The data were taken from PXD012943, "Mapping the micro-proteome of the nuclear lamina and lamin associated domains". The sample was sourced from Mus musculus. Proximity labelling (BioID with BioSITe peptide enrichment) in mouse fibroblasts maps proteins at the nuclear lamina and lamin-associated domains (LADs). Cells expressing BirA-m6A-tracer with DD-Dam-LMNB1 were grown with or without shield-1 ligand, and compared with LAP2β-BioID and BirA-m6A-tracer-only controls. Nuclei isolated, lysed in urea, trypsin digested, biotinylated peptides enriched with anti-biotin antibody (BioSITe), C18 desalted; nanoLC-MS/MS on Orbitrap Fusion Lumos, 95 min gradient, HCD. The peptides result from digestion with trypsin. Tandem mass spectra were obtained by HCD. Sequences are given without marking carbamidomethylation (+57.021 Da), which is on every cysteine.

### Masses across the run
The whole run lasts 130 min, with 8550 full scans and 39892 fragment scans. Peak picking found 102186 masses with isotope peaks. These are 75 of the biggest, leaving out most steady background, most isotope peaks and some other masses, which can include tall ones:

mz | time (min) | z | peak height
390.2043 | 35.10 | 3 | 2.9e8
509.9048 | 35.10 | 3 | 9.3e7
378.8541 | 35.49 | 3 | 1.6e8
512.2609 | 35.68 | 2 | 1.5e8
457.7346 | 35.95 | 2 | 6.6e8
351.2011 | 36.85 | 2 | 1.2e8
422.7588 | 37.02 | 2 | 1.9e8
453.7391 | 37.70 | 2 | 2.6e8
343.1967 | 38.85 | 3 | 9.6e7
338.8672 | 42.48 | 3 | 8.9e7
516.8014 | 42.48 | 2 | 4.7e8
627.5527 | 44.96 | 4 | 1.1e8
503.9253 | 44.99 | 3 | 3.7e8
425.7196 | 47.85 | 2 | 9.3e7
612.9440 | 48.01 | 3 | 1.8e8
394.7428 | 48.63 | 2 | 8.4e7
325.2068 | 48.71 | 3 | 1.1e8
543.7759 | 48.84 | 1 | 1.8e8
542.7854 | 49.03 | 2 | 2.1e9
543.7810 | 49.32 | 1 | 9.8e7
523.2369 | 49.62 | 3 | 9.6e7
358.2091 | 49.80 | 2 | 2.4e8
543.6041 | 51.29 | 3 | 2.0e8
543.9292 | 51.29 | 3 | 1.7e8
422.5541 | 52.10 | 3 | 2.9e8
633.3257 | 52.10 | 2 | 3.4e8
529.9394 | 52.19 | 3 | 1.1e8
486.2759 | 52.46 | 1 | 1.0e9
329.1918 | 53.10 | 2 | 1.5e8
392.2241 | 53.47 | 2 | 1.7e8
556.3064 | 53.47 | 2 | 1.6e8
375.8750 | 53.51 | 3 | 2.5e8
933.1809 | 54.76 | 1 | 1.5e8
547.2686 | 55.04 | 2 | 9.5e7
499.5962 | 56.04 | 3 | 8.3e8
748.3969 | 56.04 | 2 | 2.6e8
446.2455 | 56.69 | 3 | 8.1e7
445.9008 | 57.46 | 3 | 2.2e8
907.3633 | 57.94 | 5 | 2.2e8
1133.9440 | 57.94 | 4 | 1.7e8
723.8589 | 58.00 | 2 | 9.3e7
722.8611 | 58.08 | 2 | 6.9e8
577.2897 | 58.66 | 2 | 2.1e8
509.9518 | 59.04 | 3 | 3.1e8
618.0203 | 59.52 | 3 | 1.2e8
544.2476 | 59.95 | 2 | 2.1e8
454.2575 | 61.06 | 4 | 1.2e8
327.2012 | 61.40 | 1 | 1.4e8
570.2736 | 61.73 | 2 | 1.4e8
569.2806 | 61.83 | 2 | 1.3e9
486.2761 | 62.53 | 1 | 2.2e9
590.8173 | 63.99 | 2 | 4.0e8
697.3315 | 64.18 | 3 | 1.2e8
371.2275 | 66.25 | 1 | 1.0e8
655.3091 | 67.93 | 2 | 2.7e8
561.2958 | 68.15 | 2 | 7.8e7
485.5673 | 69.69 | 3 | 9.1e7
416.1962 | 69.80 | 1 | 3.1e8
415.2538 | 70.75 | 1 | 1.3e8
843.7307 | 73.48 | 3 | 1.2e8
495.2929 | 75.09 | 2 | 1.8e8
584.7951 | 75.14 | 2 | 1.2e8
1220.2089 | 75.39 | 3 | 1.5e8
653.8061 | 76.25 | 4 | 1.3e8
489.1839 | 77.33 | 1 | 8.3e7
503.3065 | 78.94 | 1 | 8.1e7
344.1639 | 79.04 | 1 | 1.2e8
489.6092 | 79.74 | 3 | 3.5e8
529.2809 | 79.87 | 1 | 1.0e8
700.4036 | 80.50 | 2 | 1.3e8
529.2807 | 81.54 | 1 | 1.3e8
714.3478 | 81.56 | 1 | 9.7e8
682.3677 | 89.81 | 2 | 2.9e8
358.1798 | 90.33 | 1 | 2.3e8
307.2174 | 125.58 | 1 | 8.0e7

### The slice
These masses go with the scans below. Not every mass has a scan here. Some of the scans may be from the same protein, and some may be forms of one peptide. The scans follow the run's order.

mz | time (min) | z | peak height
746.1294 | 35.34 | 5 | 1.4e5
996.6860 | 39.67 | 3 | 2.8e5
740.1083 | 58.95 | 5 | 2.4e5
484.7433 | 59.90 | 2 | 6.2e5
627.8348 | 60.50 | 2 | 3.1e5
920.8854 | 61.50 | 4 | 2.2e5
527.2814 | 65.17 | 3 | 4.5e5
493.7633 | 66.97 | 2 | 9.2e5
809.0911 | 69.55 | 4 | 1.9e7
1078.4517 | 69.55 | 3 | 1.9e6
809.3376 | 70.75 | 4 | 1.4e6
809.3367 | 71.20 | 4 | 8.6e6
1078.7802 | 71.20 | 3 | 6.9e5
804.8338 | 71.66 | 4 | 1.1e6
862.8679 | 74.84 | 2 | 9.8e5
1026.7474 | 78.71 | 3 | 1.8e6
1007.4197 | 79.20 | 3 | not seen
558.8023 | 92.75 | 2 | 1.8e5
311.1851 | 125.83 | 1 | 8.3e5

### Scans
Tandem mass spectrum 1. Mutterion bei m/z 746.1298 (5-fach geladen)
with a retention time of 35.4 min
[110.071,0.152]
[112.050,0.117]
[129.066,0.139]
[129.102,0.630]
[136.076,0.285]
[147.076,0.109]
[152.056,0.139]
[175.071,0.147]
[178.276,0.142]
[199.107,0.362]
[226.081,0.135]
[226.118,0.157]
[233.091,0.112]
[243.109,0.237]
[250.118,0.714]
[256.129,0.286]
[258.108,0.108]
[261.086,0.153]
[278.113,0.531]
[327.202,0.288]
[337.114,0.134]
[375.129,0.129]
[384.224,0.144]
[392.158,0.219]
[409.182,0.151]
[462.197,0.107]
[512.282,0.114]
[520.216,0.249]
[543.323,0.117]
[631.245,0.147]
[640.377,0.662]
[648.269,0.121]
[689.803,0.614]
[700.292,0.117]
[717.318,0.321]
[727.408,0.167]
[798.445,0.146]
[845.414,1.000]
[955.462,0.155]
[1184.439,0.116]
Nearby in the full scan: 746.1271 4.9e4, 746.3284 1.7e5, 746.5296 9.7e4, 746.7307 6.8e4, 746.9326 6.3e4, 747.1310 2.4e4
What each peak is: 110.07 Imm-H; 129.10 y1-H2O; 147.08 a2; 175.07 b2; 258.11 b3-H2O; 512.28 y10²⁺; 543.32 y5; 640.38 y6; 727.41 y7; 798.45 y8
Interpretation: SSTNSEFSEGQHQTPSSDSSGHGEDQPQASPGPNKK
ID confidence: 0.60
From: Interferon-activable protein 202 (Ifi202, Q9R002), if the peptide is right

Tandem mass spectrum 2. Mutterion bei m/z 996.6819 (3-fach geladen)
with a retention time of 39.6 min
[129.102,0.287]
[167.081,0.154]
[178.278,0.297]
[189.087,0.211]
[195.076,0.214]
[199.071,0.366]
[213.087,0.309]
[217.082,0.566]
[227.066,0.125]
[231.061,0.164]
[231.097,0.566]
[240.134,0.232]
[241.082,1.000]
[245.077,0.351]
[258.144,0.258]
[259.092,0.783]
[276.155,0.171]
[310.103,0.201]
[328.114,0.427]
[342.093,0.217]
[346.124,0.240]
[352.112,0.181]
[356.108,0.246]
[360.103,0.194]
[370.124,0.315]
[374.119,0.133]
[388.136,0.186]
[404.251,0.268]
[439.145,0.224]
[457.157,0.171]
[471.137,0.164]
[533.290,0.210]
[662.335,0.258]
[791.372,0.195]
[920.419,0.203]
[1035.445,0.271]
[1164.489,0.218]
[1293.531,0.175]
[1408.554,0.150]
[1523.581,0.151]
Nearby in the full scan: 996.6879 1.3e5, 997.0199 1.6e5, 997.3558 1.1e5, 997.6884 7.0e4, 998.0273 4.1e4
What each peak is: 129.10 y1-H2O; 189.09 internal ES-CO; 199.07 internal ES-H2O; 217.08 internal ES; 227.07 internal ED-H2O; 231.06 internal DD; 231.10 a2; 241.08 b2-H2O; 245.08 internal ED; 258.14 y2-H2O; 259.09 b2; 276.16 y2; 328.11 b3-H2O; 342.09 internal EDD-H2O; 346.12 b3; 356.11 internal EED-H2O; 360.10 internal EDD; 370.12 internal EEE-H2O; 374.12 internal EED; 388.14 internal EEE; 404.25 y3; 457.16 b4-H2O; 533.29 y4; 662.34 y5; 791.37 y6; 920.42 y7; 1035.45 y8; 1164.49 y9; 1293.53 y10; 1408.55 y11; 1523.58 y12
Interpretation: EESEEEEEDDEDDDEEDEEEEKEK
ID confidence: 0.99
From: Protein DEK (Dek, Q7TNV0)

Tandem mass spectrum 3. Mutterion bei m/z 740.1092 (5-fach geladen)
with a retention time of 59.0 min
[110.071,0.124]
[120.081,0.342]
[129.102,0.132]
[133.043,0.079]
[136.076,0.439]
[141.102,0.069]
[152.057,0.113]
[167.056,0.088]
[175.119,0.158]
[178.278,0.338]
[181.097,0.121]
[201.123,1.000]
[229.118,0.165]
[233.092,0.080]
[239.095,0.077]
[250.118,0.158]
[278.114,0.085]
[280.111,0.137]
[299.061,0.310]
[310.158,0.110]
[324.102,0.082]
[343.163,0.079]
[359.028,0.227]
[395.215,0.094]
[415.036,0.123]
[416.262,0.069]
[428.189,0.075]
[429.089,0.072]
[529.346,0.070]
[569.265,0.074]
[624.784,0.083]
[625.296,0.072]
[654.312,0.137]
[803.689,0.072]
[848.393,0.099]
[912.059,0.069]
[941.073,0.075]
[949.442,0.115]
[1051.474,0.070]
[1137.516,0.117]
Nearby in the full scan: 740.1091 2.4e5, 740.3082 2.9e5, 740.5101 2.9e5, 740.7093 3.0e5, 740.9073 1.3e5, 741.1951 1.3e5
What each peak is: 110.07 Imm-H; 120.08 Imm-F; 133.04 Imm-C(cam); 136.08 Imm-Y; 175.12 y1; 201.12 a2; 229.12 b2; 343.16 b3; 395.22 y3-CH4SO; 428.19 y6²⁺; 654.31 y5-CH4SO; 848.39 y7-CH4SO; 949.44 y8-CH4SO; 1137.52 y10-CH4SO
Interpretation: DLNYCFSGMSDHRYGDGGSTFQSTTGHCVHM(ox)R
ID confidence: 0.45
Other contenders: DLNYCFSGM(ox)SDHRYGDGGSTFQSTTGHCVHMR, probability 0.15
The peaks do not settle the modification site.
From: Heterogeneous nuclear ribonucleoprotein H (Hnrnph1, O35737), if the peptide is right

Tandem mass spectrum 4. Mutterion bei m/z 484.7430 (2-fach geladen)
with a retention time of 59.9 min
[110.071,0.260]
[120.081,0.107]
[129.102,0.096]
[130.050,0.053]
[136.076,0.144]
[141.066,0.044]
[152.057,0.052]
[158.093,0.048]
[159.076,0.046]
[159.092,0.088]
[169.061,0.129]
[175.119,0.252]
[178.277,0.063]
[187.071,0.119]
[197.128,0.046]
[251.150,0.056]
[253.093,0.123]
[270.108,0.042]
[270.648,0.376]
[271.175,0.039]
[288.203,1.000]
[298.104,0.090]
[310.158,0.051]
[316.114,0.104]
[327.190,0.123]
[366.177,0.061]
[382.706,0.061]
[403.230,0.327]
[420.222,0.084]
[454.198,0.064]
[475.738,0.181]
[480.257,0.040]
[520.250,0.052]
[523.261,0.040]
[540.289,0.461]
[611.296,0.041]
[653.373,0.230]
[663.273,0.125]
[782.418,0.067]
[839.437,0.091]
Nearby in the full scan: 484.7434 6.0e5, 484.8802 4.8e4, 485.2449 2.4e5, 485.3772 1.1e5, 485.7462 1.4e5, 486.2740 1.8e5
What each peak is: 110.07 Imm-H; 158.09 y1-NH3; 175.12 y1; 271.18 y2-NH3; 288.20 y2; 420.22 y7²⁺; 475.74 precursor-H2O²⁺; 663.27 b6-H2O; 839.44 y7
Interpretation: EDGHLELR
ID confidence: 0.85
From: tRNA splicing endonuclease subunit 34 (Tsen34, D3YZ84)

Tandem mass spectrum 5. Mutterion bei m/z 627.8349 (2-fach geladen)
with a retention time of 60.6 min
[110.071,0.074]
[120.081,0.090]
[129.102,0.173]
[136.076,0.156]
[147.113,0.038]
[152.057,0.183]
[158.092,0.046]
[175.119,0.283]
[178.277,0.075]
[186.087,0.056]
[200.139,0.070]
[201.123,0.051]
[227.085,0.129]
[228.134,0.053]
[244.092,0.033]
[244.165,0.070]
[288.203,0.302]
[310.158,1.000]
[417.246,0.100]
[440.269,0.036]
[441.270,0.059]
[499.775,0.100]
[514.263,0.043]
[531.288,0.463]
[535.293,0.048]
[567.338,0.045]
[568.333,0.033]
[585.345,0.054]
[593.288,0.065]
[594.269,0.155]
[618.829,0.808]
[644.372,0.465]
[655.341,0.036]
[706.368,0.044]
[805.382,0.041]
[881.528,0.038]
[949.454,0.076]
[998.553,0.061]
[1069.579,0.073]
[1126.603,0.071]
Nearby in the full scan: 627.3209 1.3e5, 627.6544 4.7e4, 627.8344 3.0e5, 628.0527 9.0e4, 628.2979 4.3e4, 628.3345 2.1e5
What each peak is: 158.09 a2; 175.12 y1; 186.09 b2; 200.14 internal IN-CO; 228.13 internal IN; 244.09 internal NE; 288.20 y2; 417.25 y3; 499.78 y6²⁺; 514.26 y4-NH3; 531.29 y4; 535.29 y7²⁺; 593.29 b4-H2O; 594.27 b4-NH3; 618.83 precursor-H2O²⁺; 644.37 y5; 706.37 b5-H2O; 949.45 b7-H2O; 998.55 y6; 1069.58 y7; 1126.60 y8
Interpretation: QGAK(bio)INEIR
ID confidence: 0.90
From: Poly(rC)-binding protein 2 (Pcbp2, Q61990)

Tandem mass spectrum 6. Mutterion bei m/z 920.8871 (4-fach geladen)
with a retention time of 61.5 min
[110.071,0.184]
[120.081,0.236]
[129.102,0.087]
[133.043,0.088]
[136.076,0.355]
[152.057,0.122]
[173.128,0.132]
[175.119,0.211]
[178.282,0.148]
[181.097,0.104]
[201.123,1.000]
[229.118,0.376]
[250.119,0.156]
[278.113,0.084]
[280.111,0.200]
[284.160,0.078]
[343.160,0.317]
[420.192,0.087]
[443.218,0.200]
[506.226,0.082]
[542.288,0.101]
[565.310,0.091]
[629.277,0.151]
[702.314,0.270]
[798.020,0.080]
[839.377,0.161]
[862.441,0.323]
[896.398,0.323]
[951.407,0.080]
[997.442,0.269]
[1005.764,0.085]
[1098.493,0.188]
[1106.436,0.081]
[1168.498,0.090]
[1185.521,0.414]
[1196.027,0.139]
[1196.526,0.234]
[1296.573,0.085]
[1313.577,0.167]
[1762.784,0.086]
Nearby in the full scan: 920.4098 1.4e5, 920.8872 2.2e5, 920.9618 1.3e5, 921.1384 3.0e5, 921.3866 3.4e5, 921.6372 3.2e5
What each peak is: 110.07 Imm-H; 120.08 Imm-F; 133.04 Imm-C(cam); 136.08 Imm-Y; 175.12 y1; 201.12 a2; 229.12 b2; 250.12 internal NY-CO; 278.11 internal NY; 343.16 b3; 420.19 y6²⁺; 443.22 y3; 506.23 b4; 542.29 y4; 702.31 y5; 839.38 y6; 896.40 y7; 997.44 y8; 1005.76 y27³⁺; 1098.49 y9; 1168.50 y10-NH3; 1185.52 y10; 1196.03 y21²⁺; 1196.53 y21²⁺ 13C; 1296.57 y11-NH3; 1313.58 y11; 1762.78 y16
Interpretation: DLNYCFSGMSDHRYGDGGSTFQSTTGHCVHMR
ID confidence: 0.99
From: Heterogeneous nuclear ribonucleoprotein H (Hnrnph1, O35737)

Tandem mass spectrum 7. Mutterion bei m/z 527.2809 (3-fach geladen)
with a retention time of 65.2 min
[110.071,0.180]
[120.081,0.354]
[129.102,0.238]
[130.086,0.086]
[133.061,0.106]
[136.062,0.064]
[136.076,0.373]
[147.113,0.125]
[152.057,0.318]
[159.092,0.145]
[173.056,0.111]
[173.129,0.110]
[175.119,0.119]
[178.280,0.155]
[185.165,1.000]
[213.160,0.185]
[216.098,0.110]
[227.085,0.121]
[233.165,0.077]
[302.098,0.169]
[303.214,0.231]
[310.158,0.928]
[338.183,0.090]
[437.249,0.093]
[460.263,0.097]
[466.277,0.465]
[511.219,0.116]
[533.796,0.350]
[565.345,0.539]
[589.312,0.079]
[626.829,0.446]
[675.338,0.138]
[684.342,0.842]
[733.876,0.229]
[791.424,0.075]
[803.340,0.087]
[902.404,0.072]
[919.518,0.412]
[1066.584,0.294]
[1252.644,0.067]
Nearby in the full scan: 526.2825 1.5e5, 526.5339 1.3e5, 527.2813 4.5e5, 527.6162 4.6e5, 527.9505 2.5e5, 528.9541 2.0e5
What each peak is: 120.08 Imm-F; 129.10 y1-H2O; 130.09 y1-NH3; 136.08 Imm-Y; 147.11 y1; 173.06 internal DG; 185.17 a2; 213.16 b2; 302.10 internal DGE; 303.21 y2; 460.26 y5²⁺; 466.28 y3; 533.80 y6²⁺; 565.35 y4; 589.31 y7-H2O²⁺; 626.83 y8²⁺; 675.34 y9-H2O²⁺; 684.34 y9²⁺; 733.88 y10²⁺; 919.52 y5; 1066.58 y6; 1252.64 y8
Interpretation: LVDGEFK(bio)VYRK
ID confidence: 0.90
From: Interferon-activable protein 202 (Ifi202, Q9R002)

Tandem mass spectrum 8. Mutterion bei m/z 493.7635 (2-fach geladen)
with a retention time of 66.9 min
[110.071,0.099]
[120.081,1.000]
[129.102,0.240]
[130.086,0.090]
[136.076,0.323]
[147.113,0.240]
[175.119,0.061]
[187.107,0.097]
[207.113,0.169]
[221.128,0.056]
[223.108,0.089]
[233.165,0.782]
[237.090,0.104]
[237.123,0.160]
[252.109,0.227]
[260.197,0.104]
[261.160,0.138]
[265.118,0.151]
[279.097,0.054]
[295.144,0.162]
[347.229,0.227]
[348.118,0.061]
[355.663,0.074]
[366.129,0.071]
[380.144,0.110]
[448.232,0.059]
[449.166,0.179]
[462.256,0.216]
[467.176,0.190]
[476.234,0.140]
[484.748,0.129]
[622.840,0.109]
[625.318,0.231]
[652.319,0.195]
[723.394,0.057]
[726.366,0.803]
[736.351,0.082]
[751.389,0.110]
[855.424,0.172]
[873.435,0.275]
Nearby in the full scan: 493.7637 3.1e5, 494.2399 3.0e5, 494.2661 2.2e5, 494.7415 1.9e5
What each peak is: 120.08 Imm-F; 129.10 y1-H2O; 130.09 y1-NH3; 136.08 Imm-Y; 147.11 y1; 233.17 a2; 237.12 internal TY-CO; 260.20 y2; 261.16 b2; 265.12 internal TY; 279.10 internal YD; 347.23 y3; 348.12 internal YDS-H2O; 366.13 internal YDS; 380.14 internal TYD; 462.26 y4; 467.18 internal TYDS; 625.32 y5; 726.37 y6; 855.42 y7-H2O; 873.44 y7
Interpretation: LFTYDSIK
ID confidence: 0.99
From: Interferon-activable protein 202 (Ifi202, Q9R002)

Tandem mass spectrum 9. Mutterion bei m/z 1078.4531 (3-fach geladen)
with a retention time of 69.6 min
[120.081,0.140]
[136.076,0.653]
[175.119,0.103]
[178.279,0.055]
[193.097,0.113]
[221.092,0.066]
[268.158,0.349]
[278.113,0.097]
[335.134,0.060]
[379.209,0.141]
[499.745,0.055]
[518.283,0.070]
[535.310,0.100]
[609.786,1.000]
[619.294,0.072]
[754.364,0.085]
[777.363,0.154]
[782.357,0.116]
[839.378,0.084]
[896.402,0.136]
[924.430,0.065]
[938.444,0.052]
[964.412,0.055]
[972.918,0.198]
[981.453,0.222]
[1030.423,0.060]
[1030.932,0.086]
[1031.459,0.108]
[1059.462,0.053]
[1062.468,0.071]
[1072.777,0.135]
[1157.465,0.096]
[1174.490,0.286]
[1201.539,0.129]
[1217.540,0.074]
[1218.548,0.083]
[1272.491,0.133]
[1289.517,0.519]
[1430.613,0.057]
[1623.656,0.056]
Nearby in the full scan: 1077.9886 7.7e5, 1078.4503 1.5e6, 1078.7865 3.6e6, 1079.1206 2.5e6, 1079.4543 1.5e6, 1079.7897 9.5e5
What each peak is: 120.08 Imm-F; 136.08 Imm-Y; 175.12 y1; 193.10 internal YG-CO; 221.09 internal YG; 268.16 y4²⁺; 278.11 internal YN; 335.13 internal YNG; 379.21 y3; 499.75 y9²⁺; 518.28 y4-NH3; 535.31 y4; 609.79 y11²⁺; 619.29 b7; 754.36 a8; 777.36 y7-NH3; 782.36 b8; 839.38 b9; 896.40 b10; 924.43 y8-NH3; 972.92 y17²⁺; 981.45 y9-NH3; 1030.42 y18²⁺; 1030.93 y18²⁺ 13C; 1059.46 b11; 1072.78 precursor-NH3³⁺; 1157.47 b12-NH3; 1174.49 b12; 1201.54 y11-NH3; 1272.49 b13-NH3; 1289.52 b13; 1430.61 y13-NH3; 1623.66 b16
Interpretation: RGAYGGGYGGYDDYNGYNDGYGFGSDRFGR
ID confidence: 0.90
From: Heterogeneous nuclear ribonucleoprotein H (Hnrnph1, O35737)

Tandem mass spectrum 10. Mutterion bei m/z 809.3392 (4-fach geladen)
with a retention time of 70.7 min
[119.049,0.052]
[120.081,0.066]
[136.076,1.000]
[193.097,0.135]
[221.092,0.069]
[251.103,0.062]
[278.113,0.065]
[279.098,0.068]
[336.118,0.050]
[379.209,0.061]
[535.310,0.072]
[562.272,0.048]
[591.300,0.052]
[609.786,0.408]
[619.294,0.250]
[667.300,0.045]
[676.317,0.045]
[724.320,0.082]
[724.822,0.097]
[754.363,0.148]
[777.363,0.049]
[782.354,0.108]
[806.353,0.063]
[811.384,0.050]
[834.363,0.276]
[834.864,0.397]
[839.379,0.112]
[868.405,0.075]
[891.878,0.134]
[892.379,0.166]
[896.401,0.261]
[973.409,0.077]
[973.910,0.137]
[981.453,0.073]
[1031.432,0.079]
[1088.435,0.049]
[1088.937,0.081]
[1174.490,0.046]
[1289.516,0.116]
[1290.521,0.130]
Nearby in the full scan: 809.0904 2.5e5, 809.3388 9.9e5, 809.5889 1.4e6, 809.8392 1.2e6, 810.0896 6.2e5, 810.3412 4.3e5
Against scan 9, this peptide measures about 0.99 Da heavier. The peaks in common include that scan's b8, b9, b10, b12, b13, y3, y4 and y11²⁺. Moved by the same mass, divided by the ion's charge: that scan's y17²⁺ to 973.41.
What each peak is: 120.08 Imm-F; 136.08 Imm-Y; 193.10 internal YG-CO; 221.09 internal YG; 251.10 internal YD-CO; 278.11 internal YN; 279.10 internal YD; 336.12 internal GYD; 379.21 y3; 535.31 y4; 562.27 b6; 591.30 a7; 609.79 y11²⁺; 619.29 b7; 667.30 y12²⁺; 724.32 y13²⁺; 724.82 y13²⁺ 13C; 754.36 a8; 777.36 y7-NH3; 782.35 b8; 811.38 a9; 834.36 y15²⁺; 834.86 y15²⁺ 13C; 839.38 b9; 868.41 a10; 891.88 y16²⁺; 892.38 y16²⁺ 13C; 896.40 b10; 973.41 y17²⁺; 973.91 y17²⁺ 13C; 981.45 y9-NH3; 1088.44 y19²⁺; 1088.94 y19²⁺ 13C; 1174.49 b12; 1289.52 b13; 1290.52 b13 13C
Interpretation: RGAYGGGYGGYDDYN(deam)GYNDGYGFGSDRFGR
ID confidence: 0.95
From: Heterogeneous nuclear ribonucleoprotein H (Hnrnph1, O35737)

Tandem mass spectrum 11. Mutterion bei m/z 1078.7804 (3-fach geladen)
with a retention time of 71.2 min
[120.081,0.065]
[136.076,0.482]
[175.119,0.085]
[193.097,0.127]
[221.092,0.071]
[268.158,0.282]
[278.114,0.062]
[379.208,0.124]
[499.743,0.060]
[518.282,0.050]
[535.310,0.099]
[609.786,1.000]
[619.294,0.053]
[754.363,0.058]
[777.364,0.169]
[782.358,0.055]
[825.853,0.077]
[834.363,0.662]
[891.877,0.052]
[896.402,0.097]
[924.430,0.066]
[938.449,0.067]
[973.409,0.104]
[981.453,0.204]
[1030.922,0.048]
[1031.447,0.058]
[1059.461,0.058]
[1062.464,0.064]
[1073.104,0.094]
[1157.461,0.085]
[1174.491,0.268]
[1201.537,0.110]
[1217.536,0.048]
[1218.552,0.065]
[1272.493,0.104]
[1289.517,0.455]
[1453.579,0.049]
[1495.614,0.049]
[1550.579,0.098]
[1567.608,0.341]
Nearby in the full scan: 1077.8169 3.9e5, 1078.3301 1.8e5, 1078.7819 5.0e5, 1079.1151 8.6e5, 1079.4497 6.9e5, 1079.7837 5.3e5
Same neutral mass as scan 10, at another charge and at about the same time. Recurring here: that scan's b12, b13, y3, y4, y11²⁺, y15²⁺, y16²⁺ and y17²⁺.
What each peak is: 120.08 Imm-F; 136.08 Imm-Y; 175.12 y1; 193.10 internal YG-CO; 221.09 internal YG; 268.16 y4²⁺; 278.11 internal YN; 379.21 y3; 499.74 y9²⁺; 518.28 y4-NH3; 535.31 y4; 609.79 y11²⁺; 619.29 b7; 754.36 a8; 777.36 y7-NH3; 782.36 b8; 825.85 y15-NH3²⁺; 834.36 y15²⁺; 891.88 y16²⁺; 896.40 b10; 924.43 y8-NH3; 973.41 y17²⁺; 981.45 y9-NH3; 1030.92 y18²⁺; 1059.46 b11; 1073.10 precursor-NH3³⁺; 1157.46 b12-NH3; 1174.49 b12; 1201.54 y11-NH3; 1272.49 b13-NH3; 1289.52 b13; 1550.58 b15-NH3; 1567.61 b15
Interpretation: RGAYGGGYGGYDDYN(deam)GYNDGYGFGSDRFGR
ID confidence: 0.90
From: Heterogeneous nuclear ribonucleoprotein H (Hnrnph1, O35737)

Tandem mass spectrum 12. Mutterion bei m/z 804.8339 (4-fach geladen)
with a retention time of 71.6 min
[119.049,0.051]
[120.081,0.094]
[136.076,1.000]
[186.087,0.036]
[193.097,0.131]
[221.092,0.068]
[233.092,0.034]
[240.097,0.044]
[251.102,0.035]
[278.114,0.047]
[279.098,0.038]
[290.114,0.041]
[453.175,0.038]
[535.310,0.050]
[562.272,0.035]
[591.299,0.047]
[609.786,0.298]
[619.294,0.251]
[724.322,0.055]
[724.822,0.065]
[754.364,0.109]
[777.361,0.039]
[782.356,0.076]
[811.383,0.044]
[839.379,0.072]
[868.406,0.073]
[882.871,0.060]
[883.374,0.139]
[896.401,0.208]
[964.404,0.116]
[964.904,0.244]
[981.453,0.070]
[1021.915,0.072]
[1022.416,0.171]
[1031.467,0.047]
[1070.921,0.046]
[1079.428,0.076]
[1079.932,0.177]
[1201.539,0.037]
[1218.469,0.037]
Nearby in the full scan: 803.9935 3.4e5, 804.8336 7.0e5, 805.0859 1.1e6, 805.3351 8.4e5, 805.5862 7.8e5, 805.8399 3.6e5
What each peak is: 120.08 Imm-F; 136.08 Imm-Y; 193.10 internal YG-CO; 221.09 internal YG; 251.10 internal YD-CO; 278.11 internal YN; 279.10 internal YD; 535.31 y4; 562.27 b6; 591.30 a7; 609.79 y11²⁺; 619.29 b7; 724.32 y13²⁺; 724.82 y13²⁺ 13C; 754.36 a8; 777.36 y7-NH3; 782.36 b8; 811.38 a9; 839.38 b9; 868.41 a10; 882.87 y16²⁺; 896.40 b10; 964.40 y17²⁺; 964.90 y17²⁺ 13C; 981.45 y9-NH3; 1021.92 y18²⁺; 1022.42 y18²⁺ 13C; 1070.92 y19-NH3²⁺; 1079.43 y19²⁺; 1079.93 y19²⁺ 13C; 1201.54 y11-NH3
Interpretation: RGAYGGGYGGYDDYN(-nh3)GYNDGYGFGSDRFGR
ID confidence: 0.35
From: Heterogeneous nuclear ribonucleoprotein H (Hnrnph1, O35737), if the peptide is right

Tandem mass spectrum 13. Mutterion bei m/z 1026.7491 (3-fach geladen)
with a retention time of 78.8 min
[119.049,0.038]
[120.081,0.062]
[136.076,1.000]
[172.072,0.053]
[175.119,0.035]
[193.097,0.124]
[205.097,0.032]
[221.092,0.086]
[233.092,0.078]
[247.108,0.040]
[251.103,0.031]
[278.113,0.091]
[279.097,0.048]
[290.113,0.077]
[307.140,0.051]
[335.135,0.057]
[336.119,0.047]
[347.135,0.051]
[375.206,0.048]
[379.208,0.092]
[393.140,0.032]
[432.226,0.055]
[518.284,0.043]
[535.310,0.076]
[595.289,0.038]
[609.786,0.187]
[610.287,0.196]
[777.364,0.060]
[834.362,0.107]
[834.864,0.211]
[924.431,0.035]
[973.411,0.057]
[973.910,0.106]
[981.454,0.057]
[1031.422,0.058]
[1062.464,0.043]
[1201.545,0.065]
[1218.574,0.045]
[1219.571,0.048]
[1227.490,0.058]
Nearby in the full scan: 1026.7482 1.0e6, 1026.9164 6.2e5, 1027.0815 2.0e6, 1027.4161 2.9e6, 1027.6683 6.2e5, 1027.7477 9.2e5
Compared with scan 11, the neutral mass is about 156.09 Da lighter. The peaks in common include scan 11's y1, y3, y4, y11²⁺, y15²⁺ and y17²⁺.
What each peak is: 120.08 Imm-F; 136.08 Imm-Y; 172.07 internal GGG; 175.12 y1; 193.10 internal YG-CO; 205.10 internal GF; 221.09 internal YG; 251.10 internal YD-CO; 278.11 internal YN; 279.10 internal YD; 335.14 internal GYN; 336.12 internal GYD; 379.21 y3; 393.14 internal YND; 518.28 y4-NH3; 535.31 y4; 609.79 y11²⁺; 610.29 y11²⁺ 13C; 777.36 y7-NH3; 834.36 y15²⁺; 834.86 y15²⁺ 13C; 924.43 y8-NH3; 973.41 y17²⁺; 973.91 y17²⁺ 13C; 981.45 y9-NH3; 1201.55 y11-NH3; 1218.57 y11; 1219.57 y11 13C
Interpretation: GAYGGGYGGYDDYN(deam)GYNDGYGFGSDRFGR
ID confidence: 0.55
From: Heterogeneous nuclear ribonucleoprotein H (Hnrnph1, O35737), if the peptide is right

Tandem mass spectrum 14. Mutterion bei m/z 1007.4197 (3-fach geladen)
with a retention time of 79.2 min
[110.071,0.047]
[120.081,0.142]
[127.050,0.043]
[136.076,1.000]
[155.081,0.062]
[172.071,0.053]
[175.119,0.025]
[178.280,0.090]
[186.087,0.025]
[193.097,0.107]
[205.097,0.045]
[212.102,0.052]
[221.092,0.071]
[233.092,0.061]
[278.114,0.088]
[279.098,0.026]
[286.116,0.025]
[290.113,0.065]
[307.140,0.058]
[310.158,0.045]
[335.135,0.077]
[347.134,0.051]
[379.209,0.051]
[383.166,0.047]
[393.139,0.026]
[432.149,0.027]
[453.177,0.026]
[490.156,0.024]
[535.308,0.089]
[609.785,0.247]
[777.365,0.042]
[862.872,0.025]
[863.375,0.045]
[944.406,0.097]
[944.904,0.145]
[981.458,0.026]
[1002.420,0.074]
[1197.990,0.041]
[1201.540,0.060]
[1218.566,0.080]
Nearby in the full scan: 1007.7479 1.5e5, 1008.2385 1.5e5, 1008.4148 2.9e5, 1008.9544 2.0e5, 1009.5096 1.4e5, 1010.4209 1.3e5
What each peak is: 120.08 Imm-F; 136.08 Imm-Y; 172.07 internal GGG; 175.12 y1; 193.10 internal YG-CO; 205.10 internal GF; 221.09 internal YG; 278.11 internal YN; 279.10 internal YD; 335.14 internal GYN; 379.21 y3; 393.14 internal YND; 535.31 y4; 609.79 y11²⁺; 777.37 y7-NH3; 862.87 y16²⁺; 863.38 y16²⁺ 13C; 944.41 y17²⁺; 944.90 y17²⁺ 13C; 981.46 y9-NH3; 1197.99 y22²⁺; 1201.54 y11-NH3; 1218.57 y11
Interpretation: GAYGGGYGGYDDYGGYNDGYGFGSDRFGR
ID confidence: 0.90
From: Heterogeneous nuclear ribonucleoprotein H2 (Hnrnph2, P70333)

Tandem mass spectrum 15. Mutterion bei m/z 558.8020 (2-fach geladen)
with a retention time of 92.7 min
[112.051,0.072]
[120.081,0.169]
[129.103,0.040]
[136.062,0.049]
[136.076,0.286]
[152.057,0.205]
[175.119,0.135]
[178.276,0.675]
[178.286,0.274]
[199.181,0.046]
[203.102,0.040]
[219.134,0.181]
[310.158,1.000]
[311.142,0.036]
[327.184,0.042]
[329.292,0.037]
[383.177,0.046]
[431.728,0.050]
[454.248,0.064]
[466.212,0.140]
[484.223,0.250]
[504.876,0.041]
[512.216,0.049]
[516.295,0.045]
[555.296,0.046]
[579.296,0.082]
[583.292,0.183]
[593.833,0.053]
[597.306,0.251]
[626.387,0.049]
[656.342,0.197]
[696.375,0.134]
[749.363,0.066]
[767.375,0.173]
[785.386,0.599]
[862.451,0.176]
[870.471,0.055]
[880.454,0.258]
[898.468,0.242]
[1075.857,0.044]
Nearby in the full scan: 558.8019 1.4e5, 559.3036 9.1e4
What each peak is: 203.10 b2; 219.13 y2; 555.30 internal TVK(bio); 579.30 internal K(bio)EL-H2O; 583.29 internal VK(bio)E; 597.31 internal K(bio)EL; 656.34 b4; 696.38 internal VK(bio)EL; 767.38 b5-H2O; 785.39 b5; 870.47 a6; 880.45 b6-H2O; 898.47 b6
Interpretation: TTVK(bio)ELIS
ID confidence: 0.90
From: Protein DEK (Dek, Q7TNV0)

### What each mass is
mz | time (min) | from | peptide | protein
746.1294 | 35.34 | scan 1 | SSTNSEFSEGQHQTPSSDSSGHGEDQPQASPGPNKK (uncertain) | Ifi202, if the peptide is right
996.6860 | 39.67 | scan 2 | EESEEEEEDDEDDDEEDEEEEKEK | Dek
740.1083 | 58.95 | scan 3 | DLNYCFSGMSDHRYGDGGSTFQSTTGHCVHM(ox)R (only a guess) | Hnrnph1, if the peptide is right
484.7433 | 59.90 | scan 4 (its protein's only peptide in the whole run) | EDGHLELR | Tsen34 (rests on one peptide)
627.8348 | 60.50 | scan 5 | QGAK(bio)INEIR | Pcbp2
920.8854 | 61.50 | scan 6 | DLNYCFSGMSDHRYGDGGSTFQSTTGHCVHMR | Hnrnph1
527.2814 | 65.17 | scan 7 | LVDGEFK(bio)VYRK | Ifi202
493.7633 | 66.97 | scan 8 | LFTYDSIK | Ifi202
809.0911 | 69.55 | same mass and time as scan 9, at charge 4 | RGAYGGGYGGYDDYNGYNDGYGFGSDRFGR | Hnrnph1
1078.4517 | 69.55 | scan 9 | RGAYGGGYGGYDDYNGYNDGYGFGSDRFGR | Hnrnph1
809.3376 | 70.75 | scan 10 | RGAYGGGYGGYDDYN(deam)GYNDGYGFGSDRFGR | Hnrnph1
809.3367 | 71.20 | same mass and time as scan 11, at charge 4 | RGAYGGGYGGYDDYN(deam)GYNDGYGFGSDRFGR | Hnrnph1
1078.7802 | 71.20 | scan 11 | RGAYGGGYGGYDDYN(deam)GYNDGYGFGSDRFGR | Hnrnph1
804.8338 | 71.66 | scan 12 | RGAYGGGYGGYDDYN(-nh3)GYNDGYGFGSDRFGR (only a guess) | Hnrnph1, if the peptide is right
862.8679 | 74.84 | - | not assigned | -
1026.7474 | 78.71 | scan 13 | GAYGGGYGGYDDYN(deam)GYNDGYGFGSDRFGR (uncertain) | Hnrnph1, if the peptide is right
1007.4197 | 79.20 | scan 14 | GAYGGGYGGYDDYGGYNDGYGFGSDRFGR | Hnrnph2
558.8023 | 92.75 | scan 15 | TTVK(bio)ELIS | Dek
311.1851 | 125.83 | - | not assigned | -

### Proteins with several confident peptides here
- Scans 2 and 15: 2 peptides of Protein DEK (Dek, Q7TNV0). These scans cover residues 31-54 and 373-380 of its 380 residues.
- Scans 6, 9, 10 and 11: 2 peptides of Heterogeneous nuclear ribonucleoprotein H (Hnrnph1, O35737). These scans cover residues 233-294 of its 449 residues. Scans 3, 12 and 13 may belong here too.
- Scans 7 and 8: 2 peptides of Interferon-activable protein 202 (Ifi202, Q9R002). These scans cover residues 270-277 and 367-377 of its 445 residues. Scan 1 may belong here too.